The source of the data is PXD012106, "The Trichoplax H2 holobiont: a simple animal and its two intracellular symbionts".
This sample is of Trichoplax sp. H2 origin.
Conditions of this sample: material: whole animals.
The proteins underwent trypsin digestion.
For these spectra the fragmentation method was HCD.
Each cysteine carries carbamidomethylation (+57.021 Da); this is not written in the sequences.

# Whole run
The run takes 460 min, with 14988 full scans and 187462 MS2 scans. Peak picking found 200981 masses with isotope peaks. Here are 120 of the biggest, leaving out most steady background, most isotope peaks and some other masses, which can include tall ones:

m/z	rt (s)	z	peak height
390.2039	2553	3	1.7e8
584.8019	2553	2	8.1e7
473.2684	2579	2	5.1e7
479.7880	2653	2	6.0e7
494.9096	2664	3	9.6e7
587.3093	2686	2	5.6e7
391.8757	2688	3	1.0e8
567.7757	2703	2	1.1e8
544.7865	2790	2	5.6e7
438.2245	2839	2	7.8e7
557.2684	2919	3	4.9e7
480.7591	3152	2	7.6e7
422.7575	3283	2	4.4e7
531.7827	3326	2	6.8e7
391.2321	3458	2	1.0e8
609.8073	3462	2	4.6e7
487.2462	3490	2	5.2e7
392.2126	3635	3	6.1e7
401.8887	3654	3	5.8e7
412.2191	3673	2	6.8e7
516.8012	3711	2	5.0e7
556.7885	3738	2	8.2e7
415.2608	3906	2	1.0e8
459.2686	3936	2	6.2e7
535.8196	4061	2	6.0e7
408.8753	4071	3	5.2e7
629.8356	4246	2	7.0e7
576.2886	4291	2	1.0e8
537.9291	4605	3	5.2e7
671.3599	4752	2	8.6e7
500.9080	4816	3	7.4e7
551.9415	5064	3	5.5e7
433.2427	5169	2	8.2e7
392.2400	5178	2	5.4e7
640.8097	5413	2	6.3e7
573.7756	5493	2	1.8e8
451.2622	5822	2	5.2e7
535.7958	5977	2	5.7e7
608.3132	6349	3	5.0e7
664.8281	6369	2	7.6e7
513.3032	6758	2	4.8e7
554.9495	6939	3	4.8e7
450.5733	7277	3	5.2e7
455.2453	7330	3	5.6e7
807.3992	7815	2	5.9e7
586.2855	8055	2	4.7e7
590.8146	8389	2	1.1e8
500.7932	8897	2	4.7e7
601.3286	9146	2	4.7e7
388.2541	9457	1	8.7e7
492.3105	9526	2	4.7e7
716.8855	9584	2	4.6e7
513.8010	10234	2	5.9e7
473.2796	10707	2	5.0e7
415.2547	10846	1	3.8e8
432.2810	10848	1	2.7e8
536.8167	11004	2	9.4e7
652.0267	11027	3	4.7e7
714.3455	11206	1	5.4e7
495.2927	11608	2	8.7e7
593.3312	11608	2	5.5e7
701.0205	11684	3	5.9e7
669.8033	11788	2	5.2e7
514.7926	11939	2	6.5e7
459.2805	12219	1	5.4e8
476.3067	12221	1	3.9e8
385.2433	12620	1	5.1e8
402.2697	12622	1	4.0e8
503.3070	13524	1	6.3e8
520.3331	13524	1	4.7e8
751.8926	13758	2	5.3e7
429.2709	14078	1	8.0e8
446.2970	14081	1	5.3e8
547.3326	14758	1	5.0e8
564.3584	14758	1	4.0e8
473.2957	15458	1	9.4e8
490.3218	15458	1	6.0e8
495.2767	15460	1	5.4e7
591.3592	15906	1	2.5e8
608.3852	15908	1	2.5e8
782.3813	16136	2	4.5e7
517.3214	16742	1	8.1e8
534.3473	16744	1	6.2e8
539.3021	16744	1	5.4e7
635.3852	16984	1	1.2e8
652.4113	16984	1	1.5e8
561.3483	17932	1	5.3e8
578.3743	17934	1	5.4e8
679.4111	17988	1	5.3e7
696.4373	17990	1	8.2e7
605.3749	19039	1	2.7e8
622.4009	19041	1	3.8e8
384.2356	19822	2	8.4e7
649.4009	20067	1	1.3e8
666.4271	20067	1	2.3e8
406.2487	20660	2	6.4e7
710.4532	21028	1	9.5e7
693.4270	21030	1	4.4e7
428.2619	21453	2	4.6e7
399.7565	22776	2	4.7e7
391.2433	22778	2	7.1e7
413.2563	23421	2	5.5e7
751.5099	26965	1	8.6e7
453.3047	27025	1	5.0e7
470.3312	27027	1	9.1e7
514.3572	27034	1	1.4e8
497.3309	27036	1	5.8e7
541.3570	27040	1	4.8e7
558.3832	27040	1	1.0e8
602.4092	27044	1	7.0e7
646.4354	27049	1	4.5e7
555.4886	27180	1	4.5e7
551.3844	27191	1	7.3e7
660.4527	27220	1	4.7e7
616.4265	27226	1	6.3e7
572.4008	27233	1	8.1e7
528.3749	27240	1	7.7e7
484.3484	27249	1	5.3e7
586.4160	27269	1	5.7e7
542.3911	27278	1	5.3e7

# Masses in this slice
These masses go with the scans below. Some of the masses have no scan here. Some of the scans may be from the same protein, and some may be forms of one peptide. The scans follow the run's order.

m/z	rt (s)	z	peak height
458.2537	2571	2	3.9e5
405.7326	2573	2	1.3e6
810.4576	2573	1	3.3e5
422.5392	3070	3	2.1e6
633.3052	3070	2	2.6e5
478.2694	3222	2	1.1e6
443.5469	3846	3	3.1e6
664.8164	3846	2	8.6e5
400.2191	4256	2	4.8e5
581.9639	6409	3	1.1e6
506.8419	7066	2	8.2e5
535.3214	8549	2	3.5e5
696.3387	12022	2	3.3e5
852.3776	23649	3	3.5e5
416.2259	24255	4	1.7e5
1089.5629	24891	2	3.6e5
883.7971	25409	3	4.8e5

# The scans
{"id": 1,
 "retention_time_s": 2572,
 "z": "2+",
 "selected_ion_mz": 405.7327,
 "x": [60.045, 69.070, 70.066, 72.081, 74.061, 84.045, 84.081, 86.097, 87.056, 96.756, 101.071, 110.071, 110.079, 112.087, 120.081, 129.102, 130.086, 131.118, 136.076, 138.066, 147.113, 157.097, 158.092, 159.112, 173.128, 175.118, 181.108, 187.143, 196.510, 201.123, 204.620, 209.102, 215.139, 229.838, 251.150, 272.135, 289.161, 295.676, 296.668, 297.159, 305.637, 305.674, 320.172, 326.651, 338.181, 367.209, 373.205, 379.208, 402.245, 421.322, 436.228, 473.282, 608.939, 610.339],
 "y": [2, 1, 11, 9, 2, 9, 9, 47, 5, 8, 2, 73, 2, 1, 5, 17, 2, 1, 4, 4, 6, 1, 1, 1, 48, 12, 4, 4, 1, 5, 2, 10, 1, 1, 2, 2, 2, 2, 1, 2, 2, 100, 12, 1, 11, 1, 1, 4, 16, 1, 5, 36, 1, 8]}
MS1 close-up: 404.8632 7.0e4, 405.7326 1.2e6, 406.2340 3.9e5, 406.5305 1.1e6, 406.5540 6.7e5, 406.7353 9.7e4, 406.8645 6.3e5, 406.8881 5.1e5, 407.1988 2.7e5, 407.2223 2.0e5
Explained peaks: 175.118 [y1] | 289.161 [y2] | 402.245 [y3] | 473.282 [y4] | 610.339 [y5] | 305.674 [y5 2+] | 201.123 [b2] | 338.181 [b3] | 158.092 [y1-NH3] | 272.135 [y2-NH3] | 297.159 [y5-NH3 2+] | 320.172 [b3-H2O] | 60.045 [a1] | 173.128 [a2] | 181.108 [internal HA-CO] | 209.102 [internal HA] | 251.150 [internal LH] | 436.228 [internal HALN] | 86.097 [imm. L/I] | 87.056 [imm. N] | 110.071 [imm. H] | 112.087 [imm. R-NH3]
Putative peptide: SLHALNR (0.95)

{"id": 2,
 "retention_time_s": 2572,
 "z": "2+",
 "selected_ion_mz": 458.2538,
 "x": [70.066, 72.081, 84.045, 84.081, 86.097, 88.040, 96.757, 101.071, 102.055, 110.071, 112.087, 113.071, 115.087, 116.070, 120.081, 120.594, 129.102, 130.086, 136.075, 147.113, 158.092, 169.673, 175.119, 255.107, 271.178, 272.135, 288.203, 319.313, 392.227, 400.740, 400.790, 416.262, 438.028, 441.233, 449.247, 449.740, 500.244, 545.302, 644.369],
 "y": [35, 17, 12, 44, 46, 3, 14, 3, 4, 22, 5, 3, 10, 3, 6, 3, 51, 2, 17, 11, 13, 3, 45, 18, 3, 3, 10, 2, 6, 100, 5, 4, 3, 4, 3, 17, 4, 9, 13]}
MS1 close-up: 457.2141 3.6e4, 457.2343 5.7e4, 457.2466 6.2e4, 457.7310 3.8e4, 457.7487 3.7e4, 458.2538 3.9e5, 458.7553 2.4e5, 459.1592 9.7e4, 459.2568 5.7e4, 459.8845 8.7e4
Explained peaks: 175.119 [y1] | 288.203 [y2] | 416.262 [y3] | 545.302 [y4] | 644.369 [y5] | 400.740 [y6 2+] | 272.135 [b2] | 500.244 [b4] | 158.092 [y1-NH3] | 271.178 [y2-NH3] | 392.227 [y6-NH3 2+] | 255.107 [b2-NH3] | 88.040 [a1] | 449.247 [precursor-H2O 2+] | 449.740 [precursor-NH3 2+] | 72.081 [imm. V] | 84.045 [imm. E-H2O] | 86.097 [imm. L/I] | 101.071 [imm. Q] | 102.055 [imm. E] | 112.087 [imm. R-NH3]
Putative peptide: DRVEQLR (0.99)

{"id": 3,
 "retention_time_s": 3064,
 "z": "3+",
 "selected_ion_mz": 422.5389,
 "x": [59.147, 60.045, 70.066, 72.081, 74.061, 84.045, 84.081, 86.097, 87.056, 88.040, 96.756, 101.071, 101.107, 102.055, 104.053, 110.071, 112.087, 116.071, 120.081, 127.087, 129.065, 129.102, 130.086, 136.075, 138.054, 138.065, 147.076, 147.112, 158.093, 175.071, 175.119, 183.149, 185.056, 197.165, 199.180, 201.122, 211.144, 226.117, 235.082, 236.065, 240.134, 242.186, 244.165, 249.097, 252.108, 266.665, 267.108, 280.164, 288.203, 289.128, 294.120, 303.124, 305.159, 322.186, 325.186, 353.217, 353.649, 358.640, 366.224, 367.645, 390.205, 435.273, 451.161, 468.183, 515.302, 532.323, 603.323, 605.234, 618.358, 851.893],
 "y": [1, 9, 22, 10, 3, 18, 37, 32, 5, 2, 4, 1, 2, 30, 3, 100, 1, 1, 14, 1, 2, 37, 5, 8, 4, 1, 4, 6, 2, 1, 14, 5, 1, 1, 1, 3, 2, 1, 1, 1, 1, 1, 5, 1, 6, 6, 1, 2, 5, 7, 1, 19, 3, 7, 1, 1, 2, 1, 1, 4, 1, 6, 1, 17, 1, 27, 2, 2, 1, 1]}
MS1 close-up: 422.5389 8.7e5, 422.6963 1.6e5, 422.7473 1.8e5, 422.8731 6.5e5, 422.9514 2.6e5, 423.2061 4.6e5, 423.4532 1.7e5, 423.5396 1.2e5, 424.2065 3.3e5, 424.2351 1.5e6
Explained peaks: 175.119 [y1] | 322.186 [y2] | 435.273 [y3] | 532.323 [y4] | 266.665 [y4 2+] | 252.108 [b2] | 468.183 [b4] | 303.124 [b5 2+] | 367.645 [b6 2+] | 158.093 [y1-NH3] | 305.159 [y2-NH3] | 235.082 [b2-NH3] | 294.120 [b5-H2O 2+] | 358.640 [b6-H2O 2+] | 183.149 [internal PL-CO] | 211.144 [internal PL] | 249.097 [internal HE-H2O] | 267.108 [internal HE] | 70.066 [imm. P] | 74.061 [imm. T] | 84.045 [imm. E-H2O] | 86.097 [imm. L/I] | 87.056 [imm. N] | 88.040 [imm. D] | 102.055 [imm. E] | 110.071 [imm. H] | 112.087 [imm. R-NH3] | 120.081 [imm. F]
Putative peptide: HNTDHEPLFR (0.99)

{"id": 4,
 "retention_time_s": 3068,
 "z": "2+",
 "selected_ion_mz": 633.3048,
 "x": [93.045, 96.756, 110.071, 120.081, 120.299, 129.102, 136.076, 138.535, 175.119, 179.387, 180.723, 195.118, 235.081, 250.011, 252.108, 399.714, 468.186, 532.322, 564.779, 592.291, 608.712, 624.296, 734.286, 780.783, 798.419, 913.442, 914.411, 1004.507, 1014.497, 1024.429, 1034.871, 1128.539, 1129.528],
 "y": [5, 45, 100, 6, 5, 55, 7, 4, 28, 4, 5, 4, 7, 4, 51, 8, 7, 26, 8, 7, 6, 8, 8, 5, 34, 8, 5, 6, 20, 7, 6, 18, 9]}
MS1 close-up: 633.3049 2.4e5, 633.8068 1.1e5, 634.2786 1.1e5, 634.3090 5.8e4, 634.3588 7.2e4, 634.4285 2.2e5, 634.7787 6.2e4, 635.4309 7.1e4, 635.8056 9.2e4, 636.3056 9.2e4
Same neutral mass as scan 3, at another charge and at about the same time. The peaks in common include that scan's b2, b4, y1 and y4.
Explained peaks: 175.119 [y1] | 532.322 [y4] | 798.419 [y6] | 399.714 [y6 2+] | 913.442 [y7] | 1014.497 [y8] | 1128.539 [y9] | 564.779 [y9 2+] | 252.108 [b2] | 468.186 [b4] | 734.286 [b6] | 235.081 [b2-NH3] | 624.296 [precursor-H2O 2+] | 110.071 [imm. H] | 120.081 [imm. F]
Putative peptide: HNTDHEPLFR (0.99)

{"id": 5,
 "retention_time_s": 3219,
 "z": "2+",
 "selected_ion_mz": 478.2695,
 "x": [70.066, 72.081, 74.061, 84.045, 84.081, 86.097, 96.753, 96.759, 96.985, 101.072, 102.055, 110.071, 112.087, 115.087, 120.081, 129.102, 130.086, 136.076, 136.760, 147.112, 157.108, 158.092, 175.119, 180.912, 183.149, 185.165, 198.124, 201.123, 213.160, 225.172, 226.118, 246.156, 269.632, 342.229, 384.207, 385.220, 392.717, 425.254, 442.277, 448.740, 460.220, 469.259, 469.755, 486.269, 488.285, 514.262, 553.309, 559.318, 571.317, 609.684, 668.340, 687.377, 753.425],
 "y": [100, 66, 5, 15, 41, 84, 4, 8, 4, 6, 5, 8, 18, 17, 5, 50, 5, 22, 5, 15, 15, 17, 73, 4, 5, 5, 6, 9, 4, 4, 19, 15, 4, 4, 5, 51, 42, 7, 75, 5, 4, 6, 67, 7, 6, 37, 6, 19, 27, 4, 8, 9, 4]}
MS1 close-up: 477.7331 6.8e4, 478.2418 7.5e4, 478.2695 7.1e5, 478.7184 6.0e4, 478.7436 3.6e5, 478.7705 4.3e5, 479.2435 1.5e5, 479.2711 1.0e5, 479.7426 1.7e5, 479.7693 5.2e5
Explained peaks: 175.119 [y1] | 442.277 [y4] | 571.317 [y5] | 385.220 [b3] | 514.262 [b4] | 668.340 [b6] | 157.108 [y1-H2O] | 158.092 [y1-NH3] | 425.254 [y4-NH3] | 553.309 [y5-H2O] | 486.269 [a4] | 469.259 [precursor-H2O 2+] | 469.755 [precursor-NH3 2+] | 70.066 [imm. P] | 84.045 [imm. E-H2O] | 86.097 [imm. L/I] | 102.055 [imm. E] | 112.087 [imm. R-NH3]
Putative peptide: RIDEPGIR (0.95)

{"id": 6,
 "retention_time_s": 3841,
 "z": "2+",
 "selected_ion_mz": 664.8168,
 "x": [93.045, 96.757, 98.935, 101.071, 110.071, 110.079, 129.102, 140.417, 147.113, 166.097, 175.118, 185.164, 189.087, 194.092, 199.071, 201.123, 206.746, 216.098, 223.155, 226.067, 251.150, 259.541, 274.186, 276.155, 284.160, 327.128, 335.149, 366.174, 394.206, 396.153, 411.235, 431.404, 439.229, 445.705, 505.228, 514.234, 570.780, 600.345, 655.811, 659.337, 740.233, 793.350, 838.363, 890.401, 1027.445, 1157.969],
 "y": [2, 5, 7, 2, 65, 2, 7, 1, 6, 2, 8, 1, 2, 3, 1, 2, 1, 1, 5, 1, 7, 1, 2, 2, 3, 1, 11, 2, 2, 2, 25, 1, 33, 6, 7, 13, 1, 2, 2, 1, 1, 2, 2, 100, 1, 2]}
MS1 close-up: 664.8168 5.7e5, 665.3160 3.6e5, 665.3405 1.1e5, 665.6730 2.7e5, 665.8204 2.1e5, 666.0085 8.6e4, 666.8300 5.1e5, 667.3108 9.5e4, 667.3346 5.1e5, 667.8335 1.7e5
Explained peaks: 175.118 [y1] | 335.149 [y2] | 793.350 [y6] | 890.401 [y7] | 445.705 [y7 2+] | 514.234 [y8 2+] | 570.780 [y9 2+] | 189.087 [b2] | 439.229 [b4] | 505.228 [y8-H2O 2+] | 284.160 [b3-H2O] | 411.235 [a4] | 655.811 [precursor-H2O 2+] | 201.123 [internal SL] | 223.155 [internal LH-CO] | 251.150 [internal LH] | 110.071 [imm. H]
Putative peptide: TSLHPEISECR (0.99)

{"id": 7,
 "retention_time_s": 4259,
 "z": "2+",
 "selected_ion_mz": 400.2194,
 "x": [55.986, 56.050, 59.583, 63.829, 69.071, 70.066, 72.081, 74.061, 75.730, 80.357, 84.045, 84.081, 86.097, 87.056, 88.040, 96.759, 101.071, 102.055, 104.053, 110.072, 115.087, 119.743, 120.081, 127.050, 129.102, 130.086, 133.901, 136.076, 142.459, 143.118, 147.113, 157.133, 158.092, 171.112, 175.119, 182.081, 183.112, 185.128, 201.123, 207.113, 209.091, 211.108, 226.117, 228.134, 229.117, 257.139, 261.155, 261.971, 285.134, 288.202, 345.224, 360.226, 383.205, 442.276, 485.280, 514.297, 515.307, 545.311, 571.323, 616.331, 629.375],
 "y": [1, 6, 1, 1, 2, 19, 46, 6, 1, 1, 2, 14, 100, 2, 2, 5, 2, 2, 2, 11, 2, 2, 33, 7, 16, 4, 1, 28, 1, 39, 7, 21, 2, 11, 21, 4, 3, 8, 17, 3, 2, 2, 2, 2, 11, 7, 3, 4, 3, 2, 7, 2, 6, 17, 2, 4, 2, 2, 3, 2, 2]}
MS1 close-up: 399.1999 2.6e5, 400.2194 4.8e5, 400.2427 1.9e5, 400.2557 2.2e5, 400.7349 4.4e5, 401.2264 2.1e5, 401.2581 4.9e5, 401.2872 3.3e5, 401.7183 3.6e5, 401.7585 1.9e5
Relative to scan 5, the neutral mass is about 156.10 Da lighter. The peaks in common include scan 5's y1, y4 and y5. Moved by the same mass: that scan's b3 to 229.117 (b2 here).
Explained peaks: 175.119 [y1] | 288.202 [y2] | 345.224 [y3] | 442.276 [y4] | 571.323 [y5] | 229.117 [b2] | 158.092 [y1-NH3] | 211.108 [b2-H2O] | 201.123 [a2] | 70.066 [imm. P] | 84.045 [imm. E-H2O] | 86.097 [imm. L/I] | 88.040 [imm. D] | 102.055 [imm. E]
Putative peptide: IDEPGIR (0.98)

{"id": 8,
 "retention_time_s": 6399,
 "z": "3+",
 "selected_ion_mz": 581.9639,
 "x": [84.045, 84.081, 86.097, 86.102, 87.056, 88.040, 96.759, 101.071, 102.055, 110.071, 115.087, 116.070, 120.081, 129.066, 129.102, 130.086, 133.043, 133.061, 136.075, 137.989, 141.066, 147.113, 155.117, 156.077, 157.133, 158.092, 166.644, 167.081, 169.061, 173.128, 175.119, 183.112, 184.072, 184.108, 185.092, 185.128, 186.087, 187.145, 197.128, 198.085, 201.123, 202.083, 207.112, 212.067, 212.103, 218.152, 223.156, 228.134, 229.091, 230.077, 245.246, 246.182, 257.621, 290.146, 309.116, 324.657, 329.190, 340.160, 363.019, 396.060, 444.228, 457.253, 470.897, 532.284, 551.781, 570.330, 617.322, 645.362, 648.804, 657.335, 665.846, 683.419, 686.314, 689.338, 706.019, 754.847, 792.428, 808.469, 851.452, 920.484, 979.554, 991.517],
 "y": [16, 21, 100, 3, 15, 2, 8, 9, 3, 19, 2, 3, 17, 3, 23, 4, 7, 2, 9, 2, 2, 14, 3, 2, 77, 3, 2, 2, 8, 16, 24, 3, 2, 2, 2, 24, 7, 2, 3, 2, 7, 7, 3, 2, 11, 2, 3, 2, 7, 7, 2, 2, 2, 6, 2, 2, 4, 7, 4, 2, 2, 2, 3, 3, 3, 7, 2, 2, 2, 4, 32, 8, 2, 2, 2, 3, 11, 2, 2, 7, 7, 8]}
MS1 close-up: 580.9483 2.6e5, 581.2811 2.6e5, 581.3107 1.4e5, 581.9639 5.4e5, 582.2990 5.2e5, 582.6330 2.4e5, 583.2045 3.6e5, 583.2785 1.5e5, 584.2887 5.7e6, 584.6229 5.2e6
Explained peaks: 175.119 [y1] | 290.146 [y2] | 532.284 [y4] | 645.362 [y5] | 792.428 [y6] | 920.484 [y7] | 991.517 [y8] | 617.322 [y10 2+] | 665.846 [y11 2+] | 185.128 [b2] | 158.092 [y1-NH3] | 551.781 [y9-NH3 2+] | 657.335 [y11-NH3 2+] | 157.133 [a2] | 184.108 [internal PN-CO] | 202.083 [internal ND-CO] | 212.103 [internal PN] | 228.134 [internal LN] | 230.077 [internal ND] | 340.160 [internal PNQ] | 84.045 [imm. Q-NH3] | 84.081 [imm. K-NH3] | 86.097 [imm. L/I] | 87.056 [imm. N] | 88.040 [imm. D] | 101.071 [imm. Q] | 120.081 [imm. F]
Putative peptide: ALNDPNQAQFLNKDR (0.99)

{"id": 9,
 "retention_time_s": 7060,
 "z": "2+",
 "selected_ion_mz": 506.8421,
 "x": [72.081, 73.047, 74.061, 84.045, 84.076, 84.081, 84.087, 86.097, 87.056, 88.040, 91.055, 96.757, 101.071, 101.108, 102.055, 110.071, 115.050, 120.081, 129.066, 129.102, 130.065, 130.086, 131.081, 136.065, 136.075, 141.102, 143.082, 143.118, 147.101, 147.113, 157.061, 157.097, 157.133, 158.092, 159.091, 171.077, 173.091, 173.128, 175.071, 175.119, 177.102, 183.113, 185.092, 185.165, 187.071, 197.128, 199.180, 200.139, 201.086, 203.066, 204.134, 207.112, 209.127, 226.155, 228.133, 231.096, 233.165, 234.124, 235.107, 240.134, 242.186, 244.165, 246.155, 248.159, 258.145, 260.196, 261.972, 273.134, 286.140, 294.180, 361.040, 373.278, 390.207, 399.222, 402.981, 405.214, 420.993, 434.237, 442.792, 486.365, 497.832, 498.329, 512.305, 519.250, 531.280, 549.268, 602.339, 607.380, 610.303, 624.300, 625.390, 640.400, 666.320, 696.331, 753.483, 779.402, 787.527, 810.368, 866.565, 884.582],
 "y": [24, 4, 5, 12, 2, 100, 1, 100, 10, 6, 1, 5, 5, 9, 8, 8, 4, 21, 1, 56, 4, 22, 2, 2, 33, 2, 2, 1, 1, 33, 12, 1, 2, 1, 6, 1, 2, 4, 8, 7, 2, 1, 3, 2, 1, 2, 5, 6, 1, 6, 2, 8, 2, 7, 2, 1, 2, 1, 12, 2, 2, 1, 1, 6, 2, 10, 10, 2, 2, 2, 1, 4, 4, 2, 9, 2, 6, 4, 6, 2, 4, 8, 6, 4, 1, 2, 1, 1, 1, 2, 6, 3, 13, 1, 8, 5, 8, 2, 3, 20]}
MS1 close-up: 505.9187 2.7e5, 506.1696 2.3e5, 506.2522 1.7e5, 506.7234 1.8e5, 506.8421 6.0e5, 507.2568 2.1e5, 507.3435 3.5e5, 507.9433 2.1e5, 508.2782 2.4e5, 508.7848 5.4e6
Explained peaks: 147.113 [y1] | 260.196 [y2] | 373.278 [y3] | 486.365 [y4] | 787.527 [y7] | 884.582 [y8] | 442.792 [y8 2+] | 226.155 [b2] | 640.400 [b6] | 753.483 [b7] | 866.565 [b8] | 129.102 [y1-H2O] | 130.086 [y1-NH3] | 242.186 [y2-H2O] | 209.127 [b2-NH3] | 101.108 [a1] | 497.832 [precursor-H2O 2+] | 498.329 [precursor-NH3 2+] | 286.140 [internal PST] | 399.222 [internal PSTL] | 512.305 [internal PSTLL] | 625.390 [internal PSTLLL] | 74.061 [imm. T] | 84.081 [imm. K-NH3] | 86.097 [imm. L/I]
Putative peptide: KPSTLLLLK (0.99)
Likely interfering peptide: YAIFESGAR (2+), giving 175.119 [y1] | 235.107 [b2] | 246.155 [y2] | 390.207 [y4] | 519.250 [y5] | 624.300 [b5] | 666.320 [y6] | 779.402 [y7]

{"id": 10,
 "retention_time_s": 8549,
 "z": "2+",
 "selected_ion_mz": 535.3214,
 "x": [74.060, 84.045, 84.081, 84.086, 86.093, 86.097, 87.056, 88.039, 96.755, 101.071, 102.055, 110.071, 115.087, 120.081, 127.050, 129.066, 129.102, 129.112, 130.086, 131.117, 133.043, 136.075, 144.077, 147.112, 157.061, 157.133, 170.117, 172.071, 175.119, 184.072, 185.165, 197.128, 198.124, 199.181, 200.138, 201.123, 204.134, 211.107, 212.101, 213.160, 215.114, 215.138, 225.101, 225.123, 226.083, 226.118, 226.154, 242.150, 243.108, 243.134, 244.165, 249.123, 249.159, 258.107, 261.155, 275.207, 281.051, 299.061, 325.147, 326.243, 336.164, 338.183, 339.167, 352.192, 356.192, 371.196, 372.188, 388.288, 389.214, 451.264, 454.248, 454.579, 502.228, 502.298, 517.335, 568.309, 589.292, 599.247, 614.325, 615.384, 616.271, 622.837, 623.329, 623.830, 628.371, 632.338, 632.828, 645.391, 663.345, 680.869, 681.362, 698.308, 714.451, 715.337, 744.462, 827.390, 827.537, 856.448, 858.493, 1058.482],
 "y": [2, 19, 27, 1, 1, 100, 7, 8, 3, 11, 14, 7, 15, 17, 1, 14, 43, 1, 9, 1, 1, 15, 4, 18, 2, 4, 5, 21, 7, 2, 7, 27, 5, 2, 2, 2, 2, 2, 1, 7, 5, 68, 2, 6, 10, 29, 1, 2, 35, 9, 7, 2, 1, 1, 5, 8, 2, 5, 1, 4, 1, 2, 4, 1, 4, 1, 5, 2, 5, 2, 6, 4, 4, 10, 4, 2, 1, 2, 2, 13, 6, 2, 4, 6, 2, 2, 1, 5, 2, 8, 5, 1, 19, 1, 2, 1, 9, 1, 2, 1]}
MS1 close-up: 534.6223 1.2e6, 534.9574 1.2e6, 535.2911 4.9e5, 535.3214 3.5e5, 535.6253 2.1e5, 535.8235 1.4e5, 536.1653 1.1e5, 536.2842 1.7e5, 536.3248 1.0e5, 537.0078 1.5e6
Explained peaks: 147.112 [y1] | 204.134 [y2] | 261.155 [y3] | 389.214 [y4] | 502.298 [y5] | 615.384 [y6] | 714.451 [y7] | 827.537 [y8] | 172.071 [b2] | 243.108 [b3] | 356.192 [b4] | 129.102 [y1-H2O] | 130.086 [y1-NH3] | 372.188 [y4-NH3] | 225.101 [b3-H2O] | 226.083 [b3-NH3] | 338.183 [b4-H2O] | 339.167 [b4-NH3] | 87.056 [a1] | 144.077 [a2] | 215.114 [a3] | 242.150 [internal GAI] | 326.243 [internal IVL] | 84.045 [imm. Q-NH3] | 84.081 [imm. K-NH3] | 86.097 [imm. L/I] | 101.071 [imm. Q]
Putative peptide: NGAIVLLQGGK (0.99)

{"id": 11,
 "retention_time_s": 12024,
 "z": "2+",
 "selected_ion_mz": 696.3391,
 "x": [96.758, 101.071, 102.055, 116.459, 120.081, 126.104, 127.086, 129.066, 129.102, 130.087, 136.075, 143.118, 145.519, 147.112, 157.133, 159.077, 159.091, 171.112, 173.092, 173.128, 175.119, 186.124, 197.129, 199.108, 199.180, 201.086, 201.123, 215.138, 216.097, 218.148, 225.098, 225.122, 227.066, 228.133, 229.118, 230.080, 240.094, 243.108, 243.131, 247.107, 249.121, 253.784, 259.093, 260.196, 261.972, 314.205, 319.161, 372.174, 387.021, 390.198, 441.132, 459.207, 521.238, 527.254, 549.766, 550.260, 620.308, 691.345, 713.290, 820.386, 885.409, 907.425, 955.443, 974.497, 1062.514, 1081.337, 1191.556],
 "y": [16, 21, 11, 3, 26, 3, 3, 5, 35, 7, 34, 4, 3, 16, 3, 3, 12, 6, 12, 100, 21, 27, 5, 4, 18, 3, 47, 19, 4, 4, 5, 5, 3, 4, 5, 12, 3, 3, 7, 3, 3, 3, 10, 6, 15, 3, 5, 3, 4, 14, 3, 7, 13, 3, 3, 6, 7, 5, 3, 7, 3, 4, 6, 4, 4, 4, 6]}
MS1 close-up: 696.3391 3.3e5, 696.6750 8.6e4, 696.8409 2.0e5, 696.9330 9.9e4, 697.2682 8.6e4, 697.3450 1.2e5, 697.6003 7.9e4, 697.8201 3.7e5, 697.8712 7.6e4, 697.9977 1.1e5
Explained peaks: 319.161 [y3] | 390.198 [y4] | 521.238 [y5] | 620.308 [y6] | 691.345 [y7] | 820.386 [y8] | 1062.514 [y10] | 1191.556 [y11] | 201.123 [b2] | 459.207 [b4] | 173.128 [a2] | 372.174 [internal EEI] | 102.055 [imm. E]
Putative peptide: TVEEIEAVMAGKD (0.99)

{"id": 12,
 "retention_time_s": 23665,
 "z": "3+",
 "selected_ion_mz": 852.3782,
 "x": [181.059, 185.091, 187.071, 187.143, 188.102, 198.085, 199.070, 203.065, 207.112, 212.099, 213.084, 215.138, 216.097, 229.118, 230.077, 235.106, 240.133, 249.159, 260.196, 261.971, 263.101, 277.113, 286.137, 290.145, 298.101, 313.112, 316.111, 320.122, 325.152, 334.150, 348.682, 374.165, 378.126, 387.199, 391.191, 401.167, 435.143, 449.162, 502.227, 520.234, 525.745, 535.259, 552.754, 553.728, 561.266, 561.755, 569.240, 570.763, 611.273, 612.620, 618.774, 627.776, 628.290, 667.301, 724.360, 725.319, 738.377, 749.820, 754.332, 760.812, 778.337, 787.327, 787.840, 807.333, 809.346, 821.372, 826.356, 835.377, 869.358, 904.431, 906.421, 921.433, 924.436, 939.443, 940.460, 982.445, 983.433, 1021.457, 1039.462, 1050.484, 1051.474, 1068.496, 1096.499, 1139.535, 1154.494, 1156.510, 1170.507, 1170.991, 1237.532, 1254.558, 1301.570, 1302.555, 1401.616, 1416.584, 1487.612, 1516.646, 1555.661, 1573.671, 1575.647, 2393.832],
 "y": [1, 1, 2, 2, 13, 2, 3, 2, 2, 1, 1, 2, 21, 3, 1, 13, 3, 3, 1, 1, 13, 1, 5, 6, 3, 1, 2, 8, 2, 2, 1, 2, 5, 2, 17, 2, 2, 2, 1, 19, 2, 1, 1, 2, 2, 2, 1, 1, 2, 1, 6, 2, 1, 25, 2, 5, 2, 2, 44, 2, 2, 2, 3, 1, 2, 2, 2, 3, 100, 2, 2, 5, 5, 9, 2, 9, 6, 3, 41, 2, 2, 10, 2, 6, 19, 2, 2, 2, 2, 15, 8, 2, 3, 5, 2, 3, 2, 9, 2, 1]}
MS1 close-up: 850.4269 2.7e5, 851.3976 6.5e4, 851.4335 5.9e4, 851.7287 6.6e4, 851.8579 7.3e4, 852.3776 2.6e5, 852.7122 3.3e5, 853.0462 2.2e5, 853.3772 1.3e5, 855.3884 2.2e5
Explained peaks: 290.145 [y2] | 391.191 [y3] | 520.234 [y4] | 667.301 [y5] | 334.150 [y5 2+] | 754.332 [y6] | 869.358 [y7] | 982.445 [y8] | 1039.462 [y9] | 1154.494 [y10] | 1301.570 [y11] | 1416.584 [y12] | 1487.612 [y13] | 1170.507 [y21 2+] | 216.097 [b2] | 725.319 [b7] | 826.356 [b8] | 939.443 [b9] | 1068.496 [b10] | 1139.535 [b11] | 1254.558 [b12] | 627.776 [b12 2+] | 1401.616 [b13] | 1516.646 [b14] | 1573.671 [b15] | 787.327 [b15 2+] | 374.165 [y3-NH3] | 502.227 [y4-H2O] | 325.152 [y5-H2O 2+] | 1021.457 [y9-H2O] | 569.240 [y10-NH3 2+] | 198.085 [b2-H2O] | 199.070 [b2-NH3] | 313.112 [b3-H2O] | 809.346 [b8-NH3] | 921.433 [b9-H2O] | 1050.484 [b10-H2O] | 1051.474 [b10-NH3] | 525.745 [b10-H2O 2+] | 561.266 [b11-H2O 2+] | 561.755 [b11-NH3 2+] | 1237.532 [b12-NH3] | 618.774 [b12-H2O 2+] | 749.820 [b14-H2O 2+] | 1555.661 [b15-H2O] | 778.337 [b15-H2O 2+] | 835.377 [b16-NH3 2+] | 188.102 [a2] | 187.071 [internal AD] | 187.143 [internal TI-CO] | 203.065 [internal DS] | 207.112 [internal SF-CO] | 215.138 [internal TI] | 229.118 [internal ID] | 235.106 [internal SF] | 263.101 [internal DF] | 286.137 [internal DGI] | 298.101 [internal EAD-H2O] | 316.111 [internal EAD] | 320.122 [internal FDG] | 378.126 [internal DFD] | 401.167 [internal DGID] | 449.162 [internal ADFD]
Putative peptide: NTDSGLHTIEADFDGIDSFETDR (0.99)

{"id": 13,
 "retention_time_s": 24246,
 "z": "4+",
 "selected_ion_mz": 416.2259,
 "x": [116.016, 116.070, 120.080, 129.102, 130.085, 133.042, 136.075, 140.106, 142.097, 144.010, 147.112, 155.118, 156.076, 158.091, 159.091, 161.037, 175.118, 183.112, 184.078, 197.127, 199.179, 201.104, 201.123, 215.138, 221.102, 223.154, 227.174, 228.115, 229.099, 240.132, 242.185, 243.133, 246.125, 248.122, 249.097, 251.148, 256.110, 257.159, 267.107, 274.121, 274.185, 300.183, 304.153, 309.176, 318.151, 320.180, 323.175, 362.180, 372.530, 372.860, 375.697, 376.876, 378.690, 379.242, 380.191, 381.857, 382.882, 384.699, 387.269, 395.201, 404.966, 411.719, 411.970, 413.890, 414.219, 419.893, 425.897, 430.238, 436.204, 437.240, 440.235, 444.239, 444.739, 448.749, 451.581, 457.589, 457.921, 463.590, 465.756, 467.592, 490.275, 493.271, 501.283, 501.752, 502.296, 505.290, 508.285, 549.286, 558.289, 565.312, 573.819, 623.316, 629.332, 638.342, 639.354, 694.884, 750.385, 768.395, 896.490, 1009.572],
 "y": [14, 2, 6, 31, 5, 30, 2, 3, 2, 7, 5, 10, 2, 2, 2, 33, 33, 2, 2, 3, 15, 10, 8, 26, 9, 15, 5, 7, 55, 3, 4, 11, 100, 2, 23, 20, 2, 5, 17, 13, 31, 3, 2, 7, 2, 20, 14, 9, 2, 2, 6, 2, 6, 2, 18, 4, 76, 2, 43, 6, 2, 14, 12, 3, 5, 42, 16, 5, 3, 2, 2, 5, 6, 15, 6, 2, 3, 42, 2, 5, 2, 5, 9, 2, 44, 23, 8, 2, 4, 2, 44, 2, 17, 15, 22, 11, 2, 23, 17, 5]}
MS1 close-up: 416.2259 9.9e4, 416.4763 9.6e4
Explained peaks: 175.118 [y1] | 274.185 [y2] | 387.269 [y3] | 502.296 [y4] | 639.354 [y5] | 320.180 [y5 2+] | 768.395 [y6] | 384.699 [y6 2+] | 896.490 [y7] | 448.749 [y7 2+] | 1009.572 [y8] | 505.290 [y8 2+] | 573.819 [y9 2+] | 382.882 [y9 3+] | 638.342 [y10 2+] | 425.897 [y10 3+] | 694.884 [y11 2+] | 463.590 [y11 3+] | 501.283 [y12 3+] | 274.121 [b2] | 158.091 [y1-NH3] | 257.159 [y2-NH3] | 750.385 [y6-H2O] | 375.697 [y6-H2O 2+] | 440.235 [y7-NH3 2+] | 565.312 [y9-NH3 2+] | 629.332 [y10-H2O 2+] | 256.110 [b2-H2O] | 318.151 [b5-H2O 2+] | 133.042 [a1] | 246.125 [a2] | 411.719 [precursor-H2O 4+] | 411.970 [precursor-NH3 4+] | 199.179 [internal IL-CO] | 215.138 [internal LE-CO] | 223.154 [internal HL-CO] | 227.174 [internal IL] | 242.185 [internal LK] | 243.133 [internal LE] | 249.097 [internal EH-H2O] | 251.148 [internal HL] | 267.107 [internal EH] | 362.180 [internal LEH-H2O] | 379.242 [internal HLK] | 380.191 [internal LEH] | 395.201 [internal KEH] | 493.271 [internal ILEH] | 508.285 [internal EHLK]
Putative peptide: CILEHLKEHDIVR (0.99)

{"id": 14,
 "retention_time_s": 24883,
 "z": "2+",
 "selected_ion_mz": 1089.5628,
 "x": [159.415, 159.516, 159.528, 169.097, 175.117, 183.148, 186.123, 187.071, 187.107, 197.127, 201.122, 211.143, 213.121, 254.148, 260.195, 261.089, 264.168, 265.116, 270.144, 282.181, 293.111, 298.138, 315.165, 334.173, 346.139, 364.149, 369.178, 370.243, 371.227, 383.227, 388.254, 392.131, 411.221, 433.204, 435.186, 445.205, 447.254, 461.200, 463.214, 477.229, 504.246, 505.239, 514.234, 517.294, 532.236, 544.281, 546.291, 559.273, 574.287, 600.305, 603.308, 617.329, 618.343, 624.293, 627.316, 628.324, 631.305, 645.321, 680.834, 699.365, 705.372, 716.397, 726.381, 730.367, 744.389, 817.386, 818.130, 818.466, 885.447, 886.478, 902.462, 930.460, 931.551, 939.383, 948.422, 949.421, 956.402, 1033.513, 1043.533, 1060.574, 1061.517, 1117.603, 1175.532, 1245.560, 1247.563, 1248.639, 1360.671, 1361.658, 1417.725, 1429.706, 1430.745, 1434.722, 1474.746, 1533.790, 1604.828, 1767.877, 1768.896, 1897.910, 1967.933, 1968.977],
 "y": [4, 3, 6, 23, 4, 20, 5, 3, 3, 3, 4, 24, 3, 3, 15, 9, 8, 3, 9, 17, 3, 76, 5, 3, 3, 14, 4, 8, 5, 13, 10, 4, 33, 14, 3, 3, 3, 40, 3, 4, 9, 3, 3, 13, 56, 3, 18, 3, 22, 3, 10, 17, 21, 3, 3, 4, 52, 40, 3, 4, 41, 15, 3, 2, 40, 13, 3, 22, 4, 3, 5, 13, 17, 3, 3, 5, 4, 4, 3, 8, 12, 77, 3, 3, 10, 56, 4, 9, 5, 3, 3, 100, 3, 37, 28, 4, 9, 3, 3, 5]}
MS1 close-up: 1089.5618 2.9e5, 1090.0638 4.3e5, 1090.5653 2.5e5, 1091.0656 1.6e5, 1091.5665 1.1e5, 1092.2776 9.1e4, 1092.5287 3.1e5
Explained peaks: 260.195 [y2] | 388.254 [y3] | 517.294 [y4] | 618.343 [y5] | 705.372 [y6] | 818.466 [y7] | 931.551 [y8] | 1060.574 [y9] | 1117.603 [y10] | 1248.639 [y11] | 1434.722 [y12] | 1533.790 [y13] | 1604.828 [y14] | 1767.877 [y15] | 1967.933 [y17] | 211.143 [b2] | 282.181 [b3] | 411.221 [b4] | 574.287 [b5] | 645.321 [b6] | 744.389 [b7] | 930.460 [b8] | 1061.517 [b9] | 1247.563 [b11] | 1360.671 [b12] | 370.243 [y3-H2O] | 371.227 [y3-NH3] | 264.168 [b3-H2O] | 627.316 [b6-H2O] | 726.381 [b7-H2O] | 183.148 [a2] | 383.227 [a4] | 546.291 [a5] | 617.329 [a6] | 716.397 [a7] | 1033.513 [a9] | 169.097 [internal PA] | 187.071 [internal GE] | 201.122 [internal LS] | 265.116 [internal EY-CO] | 293.111 [internal EY] | 298.138 [internal PAE] | 334.173 [internal YAV] | 346.139 [internal AEY-H2O] | 364.149 [internal AEY] | 435.186 [internal AEYA] | 461.200 [internal PAEY] | 463.214 [internal EYAV] | 532.236 [internal PAEYA] | 631.305 [internal PAEYAV] | 1768.896 [y15 isotope]
Putative peptide: LPAEYAVWMGEILSTEQIK (0.99)

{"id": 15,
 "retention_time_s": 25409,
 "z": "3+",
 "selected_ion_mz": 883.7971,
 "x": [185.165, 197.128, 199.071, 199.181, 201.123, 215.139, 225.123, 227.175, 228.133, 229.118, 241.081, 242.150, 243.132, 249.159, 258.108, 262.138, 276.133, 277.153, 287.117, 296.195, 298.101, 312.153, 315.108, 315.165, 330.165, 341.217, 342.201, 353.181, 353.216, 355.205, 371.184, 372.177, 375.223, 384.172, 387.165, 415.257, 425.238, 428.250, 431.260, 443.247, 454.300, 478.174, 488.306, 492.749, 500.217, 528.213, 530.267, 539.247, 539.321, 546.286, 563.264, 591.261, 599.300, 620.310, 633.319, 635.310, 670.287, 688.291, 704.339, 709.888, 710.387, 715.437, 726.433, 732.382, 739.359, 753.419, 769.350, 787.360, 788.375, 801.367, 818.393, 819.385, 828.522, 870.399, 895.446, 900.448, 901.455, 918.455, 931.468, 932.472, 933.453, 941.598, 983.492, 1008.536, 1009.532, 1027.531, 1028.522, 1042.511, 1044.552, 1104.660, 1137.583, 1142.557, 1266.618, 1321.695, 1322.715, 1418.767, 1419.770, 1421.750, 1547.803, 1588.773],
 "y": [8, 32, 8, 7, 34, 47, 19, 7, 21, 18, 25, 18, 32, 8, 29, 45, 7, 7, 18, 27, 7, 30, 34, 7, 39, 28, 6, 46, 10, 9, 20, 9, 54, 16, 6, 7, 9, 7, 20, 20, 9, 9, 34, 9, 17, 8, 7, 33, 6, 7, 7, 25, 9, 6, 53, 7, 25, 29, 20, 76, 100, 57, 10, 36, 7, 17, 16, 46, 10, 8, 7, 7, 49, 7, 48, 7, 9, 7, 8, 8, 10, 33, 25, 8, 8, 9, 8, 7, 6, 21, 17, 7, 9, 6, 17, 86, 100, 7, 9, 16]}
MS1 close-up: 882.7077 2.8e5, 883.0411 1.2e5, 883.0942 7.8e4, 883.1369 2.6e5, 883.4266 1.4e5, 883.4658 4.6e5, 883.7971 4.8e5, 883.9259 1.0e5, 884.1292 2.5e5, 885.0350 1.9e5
Explained peaks: 262.138 [y2] | 375.223 [y3] | 488.306 [y4] | 715.437 [y6] | 828.522 [y7] | 941.598 [y8] | 1104.660 [y9] | 1321.695 [y11] | 1418.767 [y12] | 709.888 [y12 2+] | 1547.803 [y13] | 243.132 [b2] | 371.184 [b3] | 688.291 [b6] | 787.360 [b7] | 900.448 [b8] | 225.123 [b2-H2O] | 353.181 [b3-H2O] | 539.247 [b5-H2O] | 670.287 [b6-H2O] | 769.350 [b7-H2O] | 983.492 [b9-H2O] | 215.139 [a2] | 312.153 [internal TVE-H2O] | 315.108 [internal PGC] | 330.165 [internal TVE] | 341.217 [internal LIN] | 342.201 [internal LLD] | 443.247 [internal ITVE] | 454.300 [internal LINI] | 478.174 [internal PGCY] | 704.339 [internal PGCYLI] | 710.387 [y12 2+ isotope] | 901.455 [b8 isotope] | 1419.770 [y12 isotope]
Putative peptide: ELQEGMVITVEPGCYLINILLDK via the M+2 peak (0.99)

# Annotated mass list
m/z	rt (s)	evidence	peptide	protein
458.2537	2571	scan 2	DRVEQLR	Xaa-Pro dipeptidase (B3RVN9)
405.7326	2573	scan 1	SLHALNR	Xaa-Pro dipeptidase (B3RVN9)
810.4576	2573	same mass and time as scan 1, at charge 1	SLHALNR	Xaa-Pro dipeptidase (B3RVN9)
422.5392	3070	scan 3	HNTDHEPLFR	Xaa-Pro dipeptidase (B3RVN9)
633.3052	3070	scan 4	HNTDHEPLFR	Xaa-Pro dipeptidase (B3RVN9)
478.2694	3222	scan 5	RIDEPGIR	Xaa-Pro dipeptidase (B3RVN9)
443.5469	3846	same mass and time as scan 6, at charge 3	TSLHPEISECR	Xaa-Pro dipeptidase (B3RVN9)
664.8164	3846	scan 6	TSLHPEISECR	Xaa-Pro dipeptidase (B3RVN9)
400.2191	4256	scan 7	IDEPGIR	Xaa-Pro dipeptidase (B3RVN9)
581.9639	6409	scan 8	ALNDPNQAQFLNKDR	Xaa-Pro dipeptidase (B3RVN9)
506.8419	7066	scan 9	KPSTLLLLK	Xaa-Pro dipeptidase (B3RVN9)
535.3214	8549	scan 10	NGAIVLLQGGK	Xaa-Pro dipeptidase (B3RVN9)
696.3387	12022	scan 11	TVEEIEAVMAGKD	Xaa-Pro dipeptidase (B3RVN9)
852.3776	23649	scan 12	NTDSGLHTIEADFDGIDSFETDR	Xaa-Pro dipeptidase (B3RVN9)
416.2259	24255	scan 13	CILEHLKEHDIVR	Xaa-Pro dipeptidase (B3RVN9)
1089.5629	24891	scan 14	LPAEYAVWMGEILSTEQIK	Xaa-Pro dipeptidase (B3RVN9)
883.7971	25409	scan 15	ELQEGMVITVEPGCYLINILLDK via the M+2 peak	Xaa-Pro dipeptidase (B3RVN9)

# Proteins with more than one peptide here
- Scans 1, 2, 3, 4, 5, 6, 7, 8, 9, 10, 11, 12, 13, 14 and 15: 14 peptides of Xaa-Pro dipeptidase (TRIADDRAFT_23568, B3RVN9, Trichoplax adhaerens). These scans cover residues 14-20, 34-44, 49-58, 92-110, 132-140, 143-176, 328-340, 380-387, 394-436 and 463-475 of its 475 residues.